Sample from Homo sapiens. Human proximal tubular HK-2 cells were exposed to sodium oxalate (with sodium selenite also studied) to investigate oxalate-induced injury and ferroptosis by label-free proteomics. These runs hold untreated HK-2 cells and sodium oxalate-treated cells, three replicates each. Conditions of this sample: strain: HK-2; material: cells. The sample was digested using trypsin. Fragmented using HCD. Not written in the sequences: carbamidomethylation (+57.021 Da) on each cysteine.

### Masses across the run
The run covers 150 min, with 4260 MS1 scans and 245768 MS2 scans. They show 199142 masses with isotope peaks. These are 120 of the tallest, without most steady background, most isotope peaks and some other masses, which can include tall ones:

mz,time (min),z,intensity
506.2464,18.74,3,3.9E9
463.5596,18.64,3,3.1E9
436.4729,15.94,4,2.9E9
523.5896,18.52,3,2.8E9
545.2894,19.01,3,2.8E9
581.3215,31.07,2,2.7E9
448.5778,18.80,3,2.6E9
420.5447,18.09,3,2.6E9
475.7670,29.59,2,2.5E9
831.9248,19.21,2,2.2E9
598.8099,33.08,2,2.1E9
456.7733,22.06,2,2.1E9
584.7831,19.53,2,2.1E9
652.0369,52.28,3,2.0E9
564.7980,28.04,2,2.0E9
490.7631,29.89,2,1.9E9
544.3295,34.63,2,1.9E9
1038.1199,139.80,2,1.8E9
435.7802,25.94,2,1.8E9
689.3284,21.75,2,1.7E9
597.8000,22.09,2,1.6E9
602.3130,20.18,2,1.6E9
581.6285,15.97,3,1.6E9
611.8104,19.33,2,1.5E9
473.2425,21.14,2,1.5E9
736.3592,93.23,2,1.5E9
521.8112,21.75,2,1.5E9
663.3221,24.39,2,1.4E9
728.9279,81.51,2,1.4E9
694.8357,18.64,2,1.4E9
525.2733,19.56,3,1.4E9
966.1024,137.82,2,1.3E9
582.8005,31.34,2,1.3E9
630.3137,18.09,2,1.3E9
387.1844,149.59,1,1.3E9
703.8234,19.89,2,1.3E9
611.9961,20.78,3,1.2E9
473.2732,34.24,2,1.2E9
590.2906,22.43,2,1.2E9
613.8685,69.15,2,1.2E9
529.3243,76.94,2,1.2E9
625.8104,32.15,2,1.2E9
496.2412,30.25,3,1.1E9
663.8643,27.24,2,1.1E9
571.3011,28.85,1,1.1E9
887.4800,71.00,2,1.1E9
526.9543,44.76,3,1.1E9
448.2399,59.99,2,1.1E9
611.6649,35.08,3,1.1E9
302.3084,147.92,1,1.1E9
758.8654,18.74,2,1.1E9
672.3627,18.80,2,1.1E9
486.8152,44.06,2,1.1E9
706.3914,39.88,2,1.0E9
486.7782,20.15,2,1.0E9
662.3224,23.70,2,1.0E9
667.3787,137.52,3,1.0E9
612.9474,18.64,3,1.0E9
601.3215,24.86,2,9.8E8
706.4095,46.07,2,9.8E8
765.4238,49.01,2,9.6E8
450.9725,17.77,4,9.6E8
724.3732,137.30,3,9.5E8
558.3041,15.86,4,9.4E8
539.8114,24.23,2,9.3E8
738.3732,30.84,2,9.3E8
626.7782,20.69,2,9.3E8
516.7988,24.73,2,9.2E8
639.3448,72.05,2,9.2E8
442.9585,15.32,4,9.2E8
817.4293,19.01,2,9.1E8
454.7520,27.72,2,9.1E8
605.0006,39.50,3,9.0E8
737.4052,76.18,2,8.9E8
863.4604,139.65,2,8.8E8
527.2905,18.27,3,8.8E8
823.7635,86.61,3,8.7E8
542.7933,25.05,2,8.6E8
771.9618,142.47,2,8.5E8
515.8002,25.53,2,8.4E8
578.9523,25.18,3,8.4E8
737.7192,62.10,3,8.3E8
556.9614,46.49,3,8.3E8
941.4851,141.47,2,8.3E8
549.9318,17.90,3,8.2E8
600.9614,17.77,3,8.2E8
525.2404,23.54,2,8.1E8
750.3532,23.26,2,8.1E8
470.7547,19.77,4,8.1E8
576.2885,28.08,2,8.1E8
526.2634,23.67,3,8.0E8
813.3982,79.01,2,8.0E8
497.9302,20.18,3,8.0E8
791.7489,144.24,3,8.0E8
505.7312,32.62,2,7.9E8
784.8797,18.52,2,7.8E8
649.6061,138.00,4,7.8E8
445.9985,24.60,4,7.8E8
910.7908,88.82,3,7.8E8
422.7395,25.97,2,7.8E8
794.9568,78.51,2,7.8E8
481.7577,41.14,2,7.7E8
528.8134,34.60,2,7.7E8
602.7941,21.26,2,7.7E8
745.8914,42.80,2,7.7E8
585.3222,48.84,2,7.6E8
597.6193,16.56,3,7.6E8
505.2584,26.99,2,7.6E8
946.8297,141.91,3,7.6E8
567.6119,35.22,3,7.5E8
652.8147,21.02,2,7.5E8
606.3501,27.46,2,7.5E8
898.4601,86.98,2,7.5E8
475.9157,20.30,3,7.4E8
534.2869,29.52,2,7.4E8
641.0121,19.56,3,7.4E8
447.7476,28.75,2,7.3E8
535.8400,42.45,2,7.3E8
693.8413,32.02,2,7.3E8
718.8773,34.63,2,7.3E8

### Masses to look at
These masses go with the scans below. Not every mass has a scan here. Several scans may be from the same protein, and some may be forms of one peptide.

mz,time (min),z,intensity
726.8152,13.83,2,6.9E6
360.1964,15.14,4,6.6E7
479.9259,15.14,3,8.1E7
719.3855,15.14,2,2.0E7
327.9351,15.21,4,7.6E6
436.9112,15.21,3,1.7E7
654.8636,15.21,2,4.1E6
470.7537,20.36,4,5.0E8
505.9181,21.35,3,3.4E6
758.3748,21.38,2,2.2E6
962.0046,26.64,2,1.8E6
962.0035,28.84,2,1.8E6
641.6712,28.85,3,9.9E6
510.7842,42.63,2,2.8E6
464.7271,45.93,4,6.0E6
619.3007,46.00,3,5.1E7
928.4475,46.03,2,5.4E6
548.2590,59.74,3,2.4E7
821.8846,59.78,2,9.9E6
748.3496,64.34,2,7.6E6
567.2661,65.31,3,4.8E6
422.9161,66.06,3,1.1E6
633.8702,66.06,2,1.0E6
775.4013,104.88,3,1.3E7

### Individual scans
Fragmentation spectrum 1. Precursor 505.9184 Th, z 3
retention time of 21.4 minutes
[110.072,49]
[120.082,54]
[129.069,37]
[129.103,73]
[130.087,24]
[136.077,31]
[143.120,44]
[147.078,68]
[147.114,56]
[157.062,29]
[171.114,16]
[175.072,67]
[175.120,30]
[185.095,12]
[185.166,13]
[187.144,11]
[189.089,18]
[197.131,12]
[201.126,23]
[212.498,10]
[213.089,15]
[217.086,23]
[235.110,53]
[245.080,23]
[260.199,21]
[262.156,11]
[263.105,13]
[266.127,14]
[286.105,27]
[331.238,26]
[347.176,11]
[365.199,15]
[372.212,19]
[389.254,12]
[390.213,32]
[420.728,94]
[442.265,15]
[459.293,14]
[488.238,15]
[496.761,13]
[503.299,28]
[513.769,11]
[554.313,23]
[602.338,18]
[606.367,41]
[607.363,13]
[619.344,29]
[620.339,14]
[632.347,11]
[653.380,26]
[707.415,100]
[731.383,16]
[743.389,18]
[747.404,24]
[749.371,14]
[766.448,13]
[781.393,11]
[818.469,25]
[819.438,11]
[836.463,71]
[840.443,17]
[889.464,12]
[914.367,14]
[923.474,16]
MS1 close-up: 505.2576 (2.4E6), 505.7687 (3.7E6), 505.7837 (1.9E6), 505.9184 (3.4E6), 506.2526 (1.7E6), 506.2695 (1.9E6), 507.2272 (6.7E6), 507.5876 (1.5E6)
Peak identities:
mz,ion
175.12,y1
262.16,y2
390.21,y3
503.30,y4
889.46,y8
513.77,y9^2
914.37,b8
286.11,b3-18
175.07,a2
110.07,H immonium
Assignment: DSTWHSAEVIQSR
Estimated probability: 85%
Alternatives: something unlisted (prob. 15%)
From: Histone acetyltransferase KAT8 (KAT8, Q9H7Z6)

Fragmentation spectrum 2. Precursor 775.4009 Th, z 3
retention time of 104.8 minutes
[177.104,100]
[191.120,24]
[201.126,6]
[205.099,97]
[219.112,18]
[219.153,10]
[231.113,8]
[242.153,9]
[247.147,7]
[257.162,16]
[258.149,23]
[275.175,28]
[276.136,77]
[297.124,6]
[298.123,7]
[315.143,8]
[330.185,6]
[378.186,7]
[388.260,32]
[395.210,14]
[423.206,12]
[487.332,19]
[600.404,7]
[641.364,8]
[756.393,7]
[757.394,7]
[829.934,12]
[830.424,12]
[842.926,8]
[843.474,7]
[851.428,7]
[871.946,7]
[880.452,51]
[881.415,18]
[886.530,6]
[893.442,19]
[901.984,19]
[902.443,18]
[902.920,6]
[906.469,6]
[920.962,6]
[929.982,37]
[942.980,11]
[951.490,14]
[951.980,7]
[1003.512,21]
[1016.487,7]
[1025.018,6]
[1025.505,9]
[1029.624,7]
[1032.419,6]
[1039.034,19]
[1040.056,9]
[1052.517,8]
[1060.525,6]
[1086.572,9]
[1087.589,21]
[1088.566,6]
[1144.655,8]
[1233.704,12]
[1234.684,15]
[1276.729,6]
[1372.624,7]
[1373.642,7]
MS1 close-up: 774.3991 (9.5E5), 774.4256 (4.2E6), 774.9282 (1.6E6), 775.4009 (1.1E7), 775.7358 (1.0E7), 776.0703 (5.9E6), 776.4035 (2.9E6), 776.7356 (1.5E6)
Peak identities: none made
Assignment: none found

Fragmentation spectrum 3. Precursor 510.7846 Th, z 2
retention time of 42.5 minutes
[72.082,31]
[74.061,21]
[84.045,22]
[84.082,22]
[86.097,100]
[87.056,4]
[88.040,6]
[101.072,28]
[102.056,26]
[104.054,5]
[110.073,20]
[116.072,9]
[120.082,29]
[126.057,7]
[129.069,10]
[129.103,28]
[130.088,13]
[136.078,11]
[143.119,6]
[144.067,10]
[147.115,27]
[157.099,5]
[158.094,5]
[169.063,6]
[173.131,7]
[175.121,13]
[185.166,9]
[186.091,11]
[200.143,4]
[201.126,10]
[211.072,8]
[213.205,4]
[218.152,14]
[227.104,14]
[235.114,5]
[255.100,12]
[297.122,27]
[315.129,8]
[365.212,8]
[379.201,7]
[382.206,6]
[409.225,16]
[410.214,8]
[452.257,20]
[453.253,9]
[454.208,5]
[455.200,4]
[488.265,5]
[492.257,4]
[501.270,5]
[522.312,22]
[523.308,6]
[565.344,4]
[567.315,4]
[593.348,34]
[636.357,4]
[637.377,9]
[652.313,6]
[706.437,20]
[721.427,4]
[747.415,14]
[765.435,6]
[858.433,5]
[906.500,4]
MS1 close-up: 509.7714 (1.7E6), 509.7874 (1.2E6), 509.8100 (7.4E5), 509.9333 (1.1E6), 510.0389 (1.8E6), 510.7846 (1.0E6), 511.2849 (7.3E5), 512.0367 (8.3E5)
Peak identities:
mz,ion
175.12,y1
409.23,y3
522.31,y4
593.35,y5
706.44,y6
315.13,b3
158.09,y1-17
169.06,b2-18
297.12,b3-18
410.21,b4-18
102.06,a1
84.05,E-18 immonium
86.10,L/I immonium
101.07,Q immonium
120.08,F immonium
Assignment: EGQLALSFR
Estimated probability: 99%
Alternatives: nothing close
From: ATP-binding cassette sub-family D member 1 (ABCD1, P33897)

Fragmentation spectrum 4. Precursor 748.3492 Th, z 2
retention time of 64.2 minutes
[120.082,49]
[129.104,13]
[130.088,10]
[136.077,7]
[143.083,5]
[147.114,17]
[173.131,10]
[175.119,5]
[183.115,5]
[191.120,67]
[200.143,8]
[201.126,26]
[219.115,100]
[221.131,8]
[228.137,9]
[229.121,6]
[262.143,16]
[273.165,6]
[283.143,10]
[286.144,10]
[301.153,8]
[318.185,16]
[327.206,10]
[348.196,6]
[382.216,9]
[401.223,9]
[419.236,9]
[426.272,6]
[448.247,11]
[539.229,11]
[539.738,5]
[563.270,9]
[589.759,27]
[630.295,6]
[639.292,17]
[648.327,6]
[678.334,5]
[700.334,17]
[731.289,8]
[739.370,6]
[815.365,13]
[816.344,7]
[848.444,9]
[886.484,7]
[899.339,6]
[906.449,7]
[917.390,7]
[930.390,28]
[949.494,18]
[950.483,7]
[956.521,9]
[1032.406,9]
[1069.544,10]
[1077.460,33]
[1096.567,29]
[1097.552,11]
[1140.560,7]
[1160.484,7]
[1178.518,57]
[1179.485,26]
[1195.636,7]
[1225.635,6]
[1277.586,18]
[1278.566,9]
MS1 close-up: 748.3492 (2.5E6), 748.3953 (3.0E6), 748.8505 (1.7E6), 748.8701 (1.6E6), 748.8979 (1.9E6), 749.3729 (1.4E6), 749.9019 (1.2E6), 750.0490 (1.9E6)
Peak identities:
mz,ion
147.11,y1
262.14,y2
448.25,y4
563.27,y5
700.33,y6
815.37,y7
930.39,y8
1077.46,y9
539.23,y9^2
1178.52,y10
589.76,y10^2
1277.59,y11
639.29,y11^2
219.12,b2
318.19,b3
419.24,b4
129.10,y1-18
130.09,y1-17
1160.48,y10-18
630.30,y11-18^2
401.22,b4-18
191.12,a2
173.13,internal-VT-28
183.12,internal-VT-18
201.13,internal-VT
348.20,internal-FVT
120.08,F immonium
Assignment: AFVTFDDHDSVDK
Estimated probability: 99%
Alternatives: nothing close
From: Heterogeneous nuclear ribonucleoprotein A1 (HNRNPA1, P09651) (or a close relative)

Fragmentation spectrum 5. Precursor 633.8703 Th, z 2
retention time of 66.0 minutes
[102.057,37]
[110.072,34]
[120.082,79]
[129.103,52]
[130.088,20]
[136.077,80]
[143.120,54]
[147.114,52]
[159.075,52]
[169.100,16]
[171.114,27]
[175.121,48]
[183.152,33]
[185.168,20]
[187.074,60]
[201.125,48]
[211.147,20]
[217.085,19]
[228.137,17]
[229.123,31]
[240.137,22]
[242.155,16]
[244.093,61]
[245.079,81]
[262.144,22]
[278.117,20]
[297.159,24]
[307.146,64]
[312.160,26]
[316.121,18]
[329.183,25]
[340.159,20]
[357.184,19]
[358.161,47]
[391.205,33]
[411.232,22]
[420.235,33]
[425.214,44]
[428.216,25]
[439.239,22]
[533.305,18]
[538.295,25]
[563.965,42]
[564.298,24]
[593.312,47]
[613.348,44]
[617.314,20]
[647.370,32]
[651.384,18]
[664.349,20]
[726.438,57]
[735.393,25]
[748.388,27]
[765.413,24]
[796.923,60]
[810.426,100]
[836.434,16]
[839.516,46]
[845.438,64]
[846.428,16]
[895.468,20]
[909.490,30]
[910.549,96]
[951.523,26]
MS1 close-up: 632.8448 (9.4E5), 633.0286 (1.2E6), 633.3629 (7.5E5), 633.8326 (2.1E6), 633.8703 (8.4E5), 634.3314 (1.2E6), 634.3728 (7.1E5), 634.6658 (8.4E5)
Peak identities:
mz,ion
175.12,y1
613.35,y5
726.44,y6
839.52,y7
910.55,y8
187.07,b2
244.09,b3
357.18,b4
428.22,b5
159.08,a2
329.18,a4
110.07,H immonium
Assignment: DAGIALLSITHR
Estimated probability: 99%
Alternatives: nothing close
From: ATP-binding cassette sub-family D member 1 (ABCD1, P33897)

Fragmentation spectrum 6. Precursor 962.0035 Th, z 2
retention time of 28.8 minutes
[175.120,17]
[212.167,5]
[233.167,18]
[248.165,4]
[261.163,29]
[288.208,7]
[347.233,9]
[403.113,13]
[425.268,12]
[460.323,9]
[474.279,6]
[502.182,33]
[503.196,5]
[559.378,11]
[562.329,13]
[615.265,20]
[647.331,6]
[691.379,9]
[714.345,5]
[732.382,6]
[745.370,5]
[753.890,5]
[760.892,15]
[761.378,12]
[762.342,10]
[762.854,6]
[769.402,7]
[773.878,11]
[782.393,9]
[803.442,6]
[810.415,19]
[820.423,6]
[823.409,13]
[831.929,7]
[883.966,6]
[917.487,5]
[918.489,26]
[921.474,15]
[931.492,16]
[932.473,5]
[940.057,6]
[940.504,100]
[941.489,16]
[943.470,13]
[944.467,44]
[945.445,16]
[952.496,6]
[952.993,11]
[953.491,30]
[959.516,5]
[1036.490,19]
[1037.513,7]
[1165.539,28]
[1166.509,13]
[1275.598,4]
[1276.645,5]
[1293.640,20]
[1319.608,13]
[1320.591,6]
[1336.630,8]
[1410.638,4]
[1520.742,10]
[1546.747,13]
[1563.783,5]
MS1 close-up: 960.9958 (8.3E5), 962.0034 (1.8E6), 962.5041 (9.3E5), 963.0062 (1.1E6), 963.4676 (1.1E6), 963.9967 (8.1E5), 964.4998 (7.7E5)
Peak identities:
mz,ion
175.12,y1
288.21,y2
425.27,y3
562.33,y4
691.38,y5
820.42,y6
921.47,y7
1036.49,y8
1165.54,y9
1336.63,y10
753.89,y12^2
1563.78,y13
782.39,y13^2
831.93,y14^2
261.16,b2
474.28,b5
1319.61,y10-17
745.37,y12-17^2
1546.75,y13-17
773.88,y13-17^2
823.41,y14-17^2
233.17,a2
952.99,precursor-18^2
953.49,precursor-17^2
Assignment: IFVGGIK[Carbamyl]EDTEEHHLR
Estimated probability: 40%
Alternatives: LFVGGIK[Carbamyl]EDTEEHHLR (prob. 40%); something unlisted (prob. 20%)
From: Heterogeneous nuclear ribonucleoprotein A1 (HNRNPA1, P09651) (or a close relative), if the peptide is right

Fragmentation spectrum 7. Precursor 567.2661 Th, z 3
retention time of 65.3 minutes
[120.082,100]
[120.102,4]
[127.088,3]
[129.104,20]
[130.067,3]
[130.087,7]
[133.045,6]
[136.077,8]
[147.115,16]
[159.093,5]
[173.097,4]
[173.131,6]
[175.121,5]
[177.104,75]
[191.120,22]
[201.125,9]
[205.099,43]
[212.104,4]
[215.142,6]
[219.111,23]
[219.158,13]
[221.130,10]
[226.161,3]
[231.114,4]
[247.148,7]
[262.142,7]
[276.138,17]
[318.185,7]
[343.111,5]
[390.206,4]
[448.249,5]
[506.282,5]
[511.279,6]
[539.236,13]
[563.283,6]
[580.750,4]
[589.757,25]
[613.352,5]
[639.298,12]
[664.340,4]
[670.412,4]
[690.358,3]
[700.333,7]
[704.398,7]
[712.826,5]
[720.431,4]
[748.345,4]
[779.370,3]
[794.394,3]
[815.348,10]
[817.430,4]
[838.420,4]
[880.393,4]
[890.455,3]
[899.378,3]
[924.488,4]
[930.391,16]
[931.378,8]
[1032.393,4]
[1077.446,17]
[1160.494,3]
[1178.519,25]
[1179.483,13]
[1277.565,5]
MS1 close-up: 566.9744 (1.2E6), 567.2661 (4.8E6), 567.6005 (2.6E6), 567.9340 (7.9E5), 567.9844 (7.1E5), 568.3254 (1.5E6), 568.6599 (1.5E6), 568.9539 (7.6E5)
Relative to scan 4, the neutral mass is about 204.09 Da heavier. Recurring here: that scan's y7, y8, y9, y9^2, y10, y10^2, y11 and y11^2.
Peak identities:
mz,ion
147.12,y1
262.14,y2
448.25,y4
563.28,y5
700.33,y6
815.35,y7
930.39,y8
1077.45,y9
539.24,y9^2
1178.52,y10
589.76,y10^2
1277.57,y11
639.30,y11^2
712.83,y12^2
748.35,y13^2
205.10,b2
276.14,b3
129.10,y1-18
130.09,y1-17
1160.49,y10-18
580.75,y10-18^2
177.10,a2
173.13,internal-VT-28
201.13,internal-VT
247.15,internal-FV
318.19,internal-AFV
120.08,F immonium
Assignment: GFAFVTFDDHDSVDK
Estimated probability: 99%
Alternatives: nothing close
From: Heterogeneous nuclear ribonucleoprotein A1 (HNRNPA1, P09651) (or a close relative)

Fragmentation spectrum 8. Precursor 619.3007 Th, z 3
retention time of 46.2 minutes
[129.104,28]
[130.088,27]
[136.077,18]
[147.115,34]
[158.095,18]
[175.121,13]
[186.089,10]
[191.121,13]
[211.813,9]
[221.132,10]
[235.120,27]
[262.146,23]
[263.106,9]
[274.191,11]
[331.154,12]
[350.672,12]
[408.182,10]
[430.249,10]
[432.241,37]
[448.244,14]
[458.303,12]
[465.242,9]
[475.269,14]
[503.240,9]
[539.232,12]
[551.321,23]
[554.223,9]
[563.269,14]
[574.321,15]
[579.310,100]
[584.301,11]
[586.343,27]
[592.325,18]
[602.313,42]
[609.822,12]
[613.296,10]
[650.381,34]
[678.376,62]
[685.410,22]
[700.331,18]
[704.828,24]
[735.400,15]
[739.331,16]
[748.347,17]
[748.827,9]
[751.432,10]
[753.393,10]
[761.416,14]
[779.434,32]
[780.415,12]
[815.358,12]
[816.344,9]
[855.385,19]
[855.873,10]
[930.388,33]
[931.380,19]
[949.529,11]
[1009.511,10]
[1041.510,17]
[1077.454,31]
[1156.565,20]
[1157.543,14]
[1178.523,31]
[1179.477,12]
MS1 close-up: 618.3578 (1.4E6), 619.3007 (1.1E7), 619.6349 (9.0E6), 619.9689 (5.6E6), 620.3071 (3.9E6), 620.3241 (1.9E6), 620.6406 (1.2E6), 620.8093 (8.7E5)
Compared with scan 7, this peptide measures about 156.10 Da heavier. Recurring here: scan 7's y4, y5, y6, y7, y8, y9, y9^2 and y10. Shifted by that mass: scan 7's b3 to 432.24 (b4 here).
Peak identities:
mz,ion
147.12,y1
262.15,y2
448.24,y4
563.27,y5
700.33,y6
350.67,y6^2
815.36,y7
408.18,y7^2
930.39,y8
1077.45,y9
539.23,y9^2
1178.52,y10
432.24,b4
579.31,b5
678.38,b6
779.43,b7
1041.51,b9
1156.57,b10
704.83,b12^2
748.35,b13^2
855.39,b15^2
129.10,y1-18
130.09,y1-17
761.42,b7-18
739.33,b13-18^2
650.38,a6
751.43,a7
613.30,precursor-18^3
263.11,internal-FD
Assignment: RGFAFVTFDDHDSVDK
Estimated probability: 99%
Alternatives: nothing close
From: Heterogeneous nuclear ribonucleoprotein A1 (HNRNPA1, P09651) (or a close relative)

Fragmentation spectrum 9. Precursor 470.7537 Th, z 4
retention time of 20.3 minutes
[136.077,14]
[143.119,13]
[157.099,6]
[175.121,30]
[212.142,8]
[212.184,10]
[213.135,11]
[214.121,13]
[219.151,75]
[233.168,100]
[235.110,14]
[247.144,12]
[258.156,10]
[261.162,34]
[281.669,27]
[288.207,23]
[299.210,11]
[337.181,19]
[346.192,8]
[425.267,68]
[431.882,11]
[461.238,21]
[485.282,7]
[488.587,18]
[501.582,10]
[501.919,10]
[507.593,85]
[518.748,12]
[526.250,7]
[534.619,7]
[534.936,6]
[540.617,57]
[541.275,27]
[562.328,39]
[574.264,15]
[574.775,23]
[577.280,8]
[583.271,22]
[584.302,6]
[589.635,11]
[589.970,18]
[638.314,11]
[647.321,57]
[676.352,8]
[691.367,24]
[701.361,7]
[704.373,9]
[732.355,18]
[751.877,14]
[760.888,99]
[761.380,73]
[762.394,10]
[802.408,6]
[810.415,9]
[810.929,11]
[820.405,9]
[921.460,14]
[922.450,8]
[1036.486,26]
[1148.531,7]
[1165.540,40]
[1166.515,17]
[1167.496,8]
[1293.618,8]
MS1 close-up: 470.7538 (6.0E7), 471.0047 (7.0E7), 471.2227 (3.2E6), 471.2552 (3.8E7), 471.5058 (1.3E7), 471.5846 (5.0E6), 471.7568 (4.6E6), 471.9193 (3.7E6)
Peak identities:
mz,ion
175.12,y1
288.21,y2
425.27,y3
213.14,y3^2
562.33,y4
281.67,y4^2
691.37,y5
346.19,y5^2
820.41,y6
921.46,y7
461.24,y7^2
1036.49,y8
518.75,y8^2
1165.54,y9
583.27,y9^2
1293.62,y10
647.32,y10^2
431.88,y10^3
732.36,y12^2
488.59,y12^3
760.89,y13^2
507.59,y13^3
810.42,y14^2
540.62,y14^3
589.64,y15^3
261.16,b2
337.18,y5-18^2
802.41,y6-18
1148.53,y9-17
574.26,y9-18^2
638.31,y10-18^2
751.88,y13-18^2
233.17,a2
157.10,internal-VG
214.12,internal-VGG
299.21,internal-GIK
589.97,y15^3 M+1
Assignment: IFVGGIKEDTEEHHLR
Estimated probability: 50%
Alternatives: LFVGGIKEDTEEHHLR (prob. 50%)
From: Heterogeneous nuclear ribonucleoprotein A1 (HNRNPA1, P09651) (or a close relative)

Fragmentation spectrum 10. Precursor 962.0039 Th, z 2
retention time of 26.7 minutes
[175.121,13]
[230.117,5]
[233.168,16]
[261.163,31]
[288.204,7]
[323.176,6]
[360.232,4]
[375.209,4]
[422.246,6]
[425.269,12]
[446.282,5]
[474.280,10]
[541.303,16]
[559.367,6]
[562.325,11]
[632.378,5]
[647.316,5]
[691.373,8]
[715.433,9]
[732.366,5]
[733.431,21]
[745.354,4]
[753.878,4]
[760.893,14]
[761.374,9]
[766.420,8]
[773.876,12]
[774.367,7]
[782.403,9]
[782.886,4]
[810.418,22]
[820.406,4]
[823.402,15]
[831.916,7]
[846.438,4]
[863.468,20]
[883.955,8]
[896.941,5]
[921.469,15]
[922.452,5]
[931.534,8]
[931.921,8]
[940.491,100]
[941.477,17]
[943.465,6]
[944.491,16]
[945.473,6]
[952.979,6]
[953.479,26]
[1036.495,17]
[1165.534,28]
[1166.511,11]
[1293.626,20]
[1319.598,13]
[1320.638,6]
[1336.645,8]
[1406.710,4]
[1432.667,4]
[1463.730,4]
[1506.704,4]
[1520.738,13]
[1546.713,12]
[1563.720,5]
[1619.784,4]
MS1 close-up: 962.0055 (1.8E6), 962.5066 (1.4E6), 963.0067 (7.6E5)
Peak identities: none made
Assignment: unknown

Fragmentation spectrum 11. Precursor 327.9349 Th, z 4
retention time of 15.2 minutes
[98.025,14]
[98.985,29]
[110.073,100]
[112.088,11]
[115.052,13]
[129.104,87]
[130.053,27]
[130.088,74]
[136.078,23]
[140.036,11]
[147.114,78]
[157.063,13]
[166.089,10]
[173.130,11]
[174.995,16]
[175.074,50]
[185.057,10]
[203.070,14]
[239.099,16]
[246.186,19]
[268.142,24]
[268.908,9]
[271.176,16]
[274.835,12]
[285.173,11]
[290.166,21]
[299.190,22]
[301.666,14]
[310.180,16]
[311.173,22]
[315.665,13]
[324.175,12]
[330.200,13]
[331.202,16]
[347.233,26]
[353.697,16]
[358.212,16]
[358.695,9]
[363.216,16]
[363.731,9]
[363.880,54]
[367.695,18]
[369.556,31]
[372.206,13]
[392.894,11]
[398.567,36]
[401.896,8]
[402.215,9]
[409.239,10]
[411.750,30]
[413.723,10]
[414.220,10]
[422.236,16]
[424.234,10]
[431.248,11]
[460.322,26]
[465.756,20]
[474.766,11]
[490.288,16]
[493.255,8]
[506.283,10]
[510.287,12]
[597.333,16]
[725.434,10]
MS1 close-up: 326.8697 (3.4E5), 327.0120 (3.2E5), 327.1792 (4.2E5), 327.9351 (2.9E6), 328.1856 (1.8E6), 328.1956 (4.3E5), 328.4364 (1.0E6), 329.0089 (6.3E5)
Peak identities:
mz,ion
147.11,y1
246.19,y2
347.23,y3
460.32,y4
299.19,y5^2
725.43,y7
363.22,y7^2
411.75,y8^2
274.84,y8^3
369.56,y10^3
597.33,y11^2
398.57,y11^3
203.07,b2
129.10,y1-18
130.09,y1-17
330.20,y3-17
185.06,b2-18
175.07,a2
372.21,internal-SQR
110.07,H immonium
112.09,R-17 immonium
Assignment: DSQRPGAHLTVK
Estimated probability: 99%
Alternatives: nothing close
From: Heterogeneous nuclear ribonucleoprotein A1 (HNRNPA1, P09651) (or a close relative)

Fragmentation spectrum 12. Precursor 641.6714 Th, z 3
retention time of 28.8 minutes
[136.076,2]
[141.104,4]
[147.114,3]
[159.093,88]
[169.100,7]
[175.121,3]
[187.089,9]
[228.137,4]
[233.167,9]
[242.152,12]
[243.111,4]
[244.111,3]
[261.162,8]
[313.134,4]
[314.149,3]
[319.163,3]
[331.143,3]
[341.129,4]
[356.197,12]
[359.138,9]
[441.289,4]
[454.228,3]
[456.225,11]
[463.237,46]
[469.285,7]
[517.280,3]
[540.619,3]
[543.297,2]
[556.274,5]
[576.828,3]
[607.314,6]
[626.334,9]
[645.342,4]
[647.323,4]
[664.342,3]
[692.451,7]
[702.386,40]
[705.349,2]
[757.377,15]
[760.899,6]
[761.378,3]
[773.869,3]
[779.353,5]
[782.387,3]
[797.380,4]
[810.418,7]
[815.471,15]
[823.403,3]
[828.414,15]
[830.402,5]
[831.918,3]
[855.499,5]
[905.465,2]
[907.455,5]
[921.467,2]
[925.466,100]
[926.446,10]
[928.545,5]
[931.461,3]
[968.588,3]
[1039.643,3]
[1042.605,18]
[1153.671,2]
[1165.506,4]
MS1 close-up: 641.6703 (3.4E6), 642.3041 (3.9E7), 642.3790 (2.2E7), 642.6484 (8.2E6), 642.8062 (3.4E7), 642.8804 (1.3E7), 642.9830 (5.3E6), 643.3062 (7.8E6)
Peak identities: none made
Assignment: not identified

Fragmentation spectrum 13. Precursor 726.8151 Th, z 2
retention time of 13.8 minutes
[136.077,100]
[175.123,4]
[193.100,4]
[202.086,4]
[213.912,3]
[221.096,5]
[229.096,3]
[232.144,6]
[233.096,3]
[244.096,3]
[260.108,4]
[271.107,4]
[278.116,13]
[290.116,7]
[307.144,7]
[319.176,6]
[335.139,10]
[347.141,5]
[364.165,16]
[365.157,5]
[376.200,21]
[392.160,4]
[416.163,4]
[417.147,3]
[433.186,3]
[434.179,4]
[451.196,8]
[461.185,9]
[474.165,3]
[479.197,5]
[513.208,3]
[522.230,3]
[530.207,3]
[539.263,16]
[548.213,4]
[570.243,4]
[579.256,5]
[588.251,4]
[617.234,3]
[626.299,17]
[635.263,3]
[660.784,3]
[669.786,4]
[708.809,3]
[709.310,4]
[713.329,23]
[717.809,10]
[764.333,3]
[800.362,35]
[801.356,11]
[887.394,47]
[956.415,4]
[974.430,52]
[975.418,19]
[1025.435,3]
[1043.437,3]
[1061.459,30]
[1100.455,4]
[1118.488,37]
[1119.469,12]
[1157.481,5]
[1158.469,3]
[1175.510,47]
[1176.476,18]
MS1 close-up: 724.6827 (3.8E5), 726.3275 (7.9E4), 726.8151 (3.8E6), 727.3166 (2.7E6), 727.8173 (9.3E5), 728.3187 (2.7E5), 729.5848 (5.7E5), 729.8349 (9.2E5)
Peak identities:
mz,ion
175.12,y1
232.14,y2
319.18,y3
376.20,y4
539.26,y5
626.30,y6
713.33,y7
800.36,y8
887.39,y9
974.43,y10
1061.46,y11
1118.49,y12
1175.51,y13
588.25,y13^2
669.79,y14^2
278.12,b3
335.14,b4
392.16,b5
479.20,b6
522.23,y5-17
956.42,y10-18
1043.44,y11-18
1100.46,y12-18
1157.48,y13-18
1158.47,y13-17
579.26,y13-18^2
660.78,y14-18^2
260.11,b3-18
461.19,b6-18
548.21,b7-18
307.14,a4
364.17,a5
451.20,a6
717.81,precursor-18^2
193.10,internal-GY-28
202.09,internal-GGS
221.10,internal-GY
136.08,Y immonium
Assignment: GGYGGSSSSSSYGSGR
Estimated probability: 99%
Alternatives: nothing close
From: Heterogeneous nuclear ribonucleoprotein A1 (HNRNPA1, P09651) (or a close relative)

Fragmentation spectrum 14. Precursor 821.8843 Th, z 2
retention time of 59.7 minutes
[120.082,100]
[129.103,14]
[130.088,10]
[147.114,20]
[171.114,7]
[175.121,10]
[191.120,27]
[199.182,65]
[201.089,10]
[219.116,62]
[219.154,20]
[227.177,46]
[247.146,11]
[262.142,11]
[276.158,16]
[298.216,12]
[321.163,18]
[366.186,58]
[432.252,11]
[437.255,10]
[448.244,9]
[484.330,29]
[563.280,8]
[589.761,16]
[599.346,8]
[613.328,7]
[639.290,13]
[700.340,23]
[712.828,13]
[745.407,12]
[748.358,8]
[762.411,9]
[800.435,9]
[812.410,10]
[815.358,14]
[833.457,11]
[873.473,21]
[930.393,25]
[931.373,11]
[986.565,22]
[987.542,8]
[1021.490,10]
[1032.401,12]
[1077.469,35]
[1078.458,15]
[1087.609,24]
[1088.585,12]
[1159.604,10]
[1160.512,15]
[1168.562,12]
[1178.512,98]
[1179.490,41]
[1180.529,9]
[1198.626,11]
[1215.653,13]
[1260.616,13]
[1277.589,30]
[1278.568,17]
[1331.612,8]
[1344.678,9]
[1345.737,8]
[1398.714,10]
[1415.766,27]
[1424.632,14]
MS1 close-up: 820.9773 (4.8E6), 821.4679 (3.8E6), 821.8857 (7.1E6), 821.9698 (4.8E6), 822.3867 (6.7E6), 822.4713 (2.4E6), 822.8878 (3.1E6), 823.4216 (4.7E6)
Compared with scan 7, the neutral mass is about 57.02 Da lighter. Shared peaks include scan 7's y8, y9, y10, y10^2, y11, y11^2, y12^2 and y13^2. Moved by the same mass: that scan's b3 to 219.12 (b2 here).
Peak identities:
mz,ion
147.11,y1
262.14,y2
448.24,y4
563.28,y5
700.34,y6
815.36,y7
930.39,y8
1077.47,y9
1178.51,y10
589.76,y10^2
1277.59,y11
639.29,y11^2
1424.63,y12
712.83,y12^2
748.36,y13^2
219.12,b2
366.19,b3
129.10,y1-18
130.09,y1-17
1160.51,y10-18
191.12,a2
247.15,internal-FV
120.08,F immonium
Assignment: FAFVTFDDHDSVDK
Estimated probability: 99%
Alternatives: nothing close
From: Heterogeneous nuclear ribonucleoprotein A1 (HNRNPA1, P09651) (or a close relative)

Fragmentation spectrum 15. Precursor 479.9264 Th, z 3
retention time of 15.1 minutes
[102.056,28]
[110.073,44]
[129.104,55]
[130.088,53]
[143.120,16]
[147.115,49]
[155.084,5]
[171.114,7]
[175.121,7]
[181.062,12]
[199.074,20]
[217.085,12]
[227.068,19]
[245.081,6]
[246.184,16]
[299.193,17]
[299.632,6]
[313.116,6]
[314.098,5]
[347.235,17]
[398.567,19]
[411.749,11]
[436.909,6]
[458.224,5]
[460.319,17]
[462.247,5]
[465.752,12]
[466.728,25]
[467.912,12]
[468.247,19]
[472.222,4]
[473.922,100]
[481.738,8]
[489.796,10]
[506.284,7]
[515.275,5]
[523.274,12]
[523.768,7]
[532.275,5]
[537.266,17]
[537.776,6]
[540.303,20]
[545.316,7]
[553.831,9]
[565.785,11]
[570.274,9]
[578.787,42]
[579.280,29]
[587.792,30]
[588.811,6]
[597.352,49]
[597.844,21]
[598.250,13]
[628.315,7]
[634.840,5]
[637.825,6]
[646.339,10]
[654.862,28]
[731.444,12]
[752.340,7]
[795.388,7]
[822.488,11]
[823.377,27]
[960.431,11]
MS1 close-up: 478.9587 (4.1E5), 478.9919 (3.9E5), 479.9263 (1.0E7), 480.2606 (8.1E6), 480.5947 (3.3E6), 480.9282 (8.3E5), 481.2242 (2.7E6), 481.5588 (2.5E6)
Against scan 11, the neutral mass is about 129.05 Da heavier. Recurring here: scan 11's y1, y2, y3, y4, y5^2, y8^2 and y11^3.
Peak identities:
mz,ion
147.12,y1
246.18,y2
347.24,y3
460.32,y4
299.19,y5^2
822.49,y8
411.75,y8^2
489.80,y9^2
553.83,y10^2
597.35,y11^2
398.57,y11^3
654.86,y12^2
436.91,y12^3
245.08,b2
646.34,b12^2
129.10,y1-18
130.09,y1-17
545.32,y10-17^2
227.07,b2-18
314.10,b3-18
299.63,b5-18^2
752.34,b7-18
823.38,b8-18
960.43,b9-18
537.27,b10-18^2
587.79,b11-18^2
637.83,b12-17^2
102.06,a1
217.09,a2
473.92,precursor-18^3
155.08,internal-PG
110.07,H immonium
Assignment: EDSQRPGAHLTVK
Estimated probability: 99%
Alternatives: nothing close
From: Heterogeneous nuclear ribonucleoprotein A1 (HNRNPA1, P09651) (or a close relative)

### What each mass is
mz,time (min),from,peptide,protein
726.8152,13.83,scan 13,GGYGGSSSSSSYGSGR,HNRNPA1 (or a close relative)
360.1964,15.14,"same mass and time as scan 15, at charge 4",EDSQRPGAHLTVK,HNRNPA1 (or a close relative)
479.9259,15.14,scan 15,EDSQRPGAHLTVK,HNRNPA1 (or a close relative)
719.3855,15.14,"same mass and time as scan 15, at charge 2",EDSQRPGAHLTVK,HNRNPA1 (or a close relative)
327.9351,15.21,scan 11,DSQRPGAHLTVK,HNRNPA1 (or a close relative)
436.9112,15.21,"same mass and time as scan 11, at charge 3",DSQRPGAHLTVK,HNRNPA1 (or a close relative)
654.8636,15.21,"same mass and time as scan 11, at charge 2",DSQRPGAHLTVK,HNRNPA1 (or a close relative)
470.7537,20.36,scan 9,IFVGGIKEDTEEHHLR (I or L uncertain),HNRNPA1 (or a close relative)
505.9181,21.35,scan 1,DSTWHSAEVIQSR,KAT8
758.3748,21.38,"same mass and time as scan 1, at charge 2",DSTWHSAEVIQSR,KAT8
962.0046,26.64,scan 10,no label,-
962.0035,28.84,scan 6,IFVGGIK[Carbamyl]EDTEEHHLR (only a guess),"HNRNPA1 (or a close relative), if the peptide is right"
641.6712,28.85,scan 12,no label,-
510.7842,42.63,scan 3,EGQLALSFR,ABCD1
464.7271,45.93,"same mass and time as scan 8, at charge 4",RGFAFVTFDDHDSVDK,HNRNPA1 (or a close relative)
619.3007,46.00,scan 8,RGFAFVTFDDHDSVDK,HNRNPA1 (or a close relative)
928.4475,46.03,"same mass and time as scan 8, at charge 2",RGFAFVTFDDHDSVDK,HNRNPA1 (or a close relative)
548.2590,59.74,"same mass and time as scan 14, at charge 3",FAFVTFDDHDSVDK,HNRNPA1 (or a close relative)
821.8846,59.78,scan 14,FAFVTFDDHDSVDK,HNRNPA1 (or a close relative)
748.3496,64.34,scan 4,AFVTFDDHDSVDK,HNRNPA1 (or a close relative)
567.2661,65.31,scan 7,GFAFVTFDDHDSVDK,HNRNPA1 (or a close relative)
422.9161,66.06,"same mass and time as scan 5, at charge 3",DAGIALLSITHR,ABCD1
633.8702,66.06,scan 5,DAGIALLSITHR,ABCD1
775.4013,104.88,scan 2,no label,-

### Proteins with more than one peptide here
- Scans 3 and 5: 2 peptides of ATP-binding cassette sub-family D member 1 (ABCD1, P33897). These scans cover residues 155-163 and 649-660 of its 745 residues.
- Scans 4, 7, 8, 9, 11, 13, 14 and 15: 8 peptides of Heterogeneous nuclear ribonucleoprotein A1 (HNRNPA1, P09651). These scans cover residues 93-105, 107-122, 146-161 and 355-370 of its 372 residues. Each could also come from a close relative. Scan 6 may belong here too.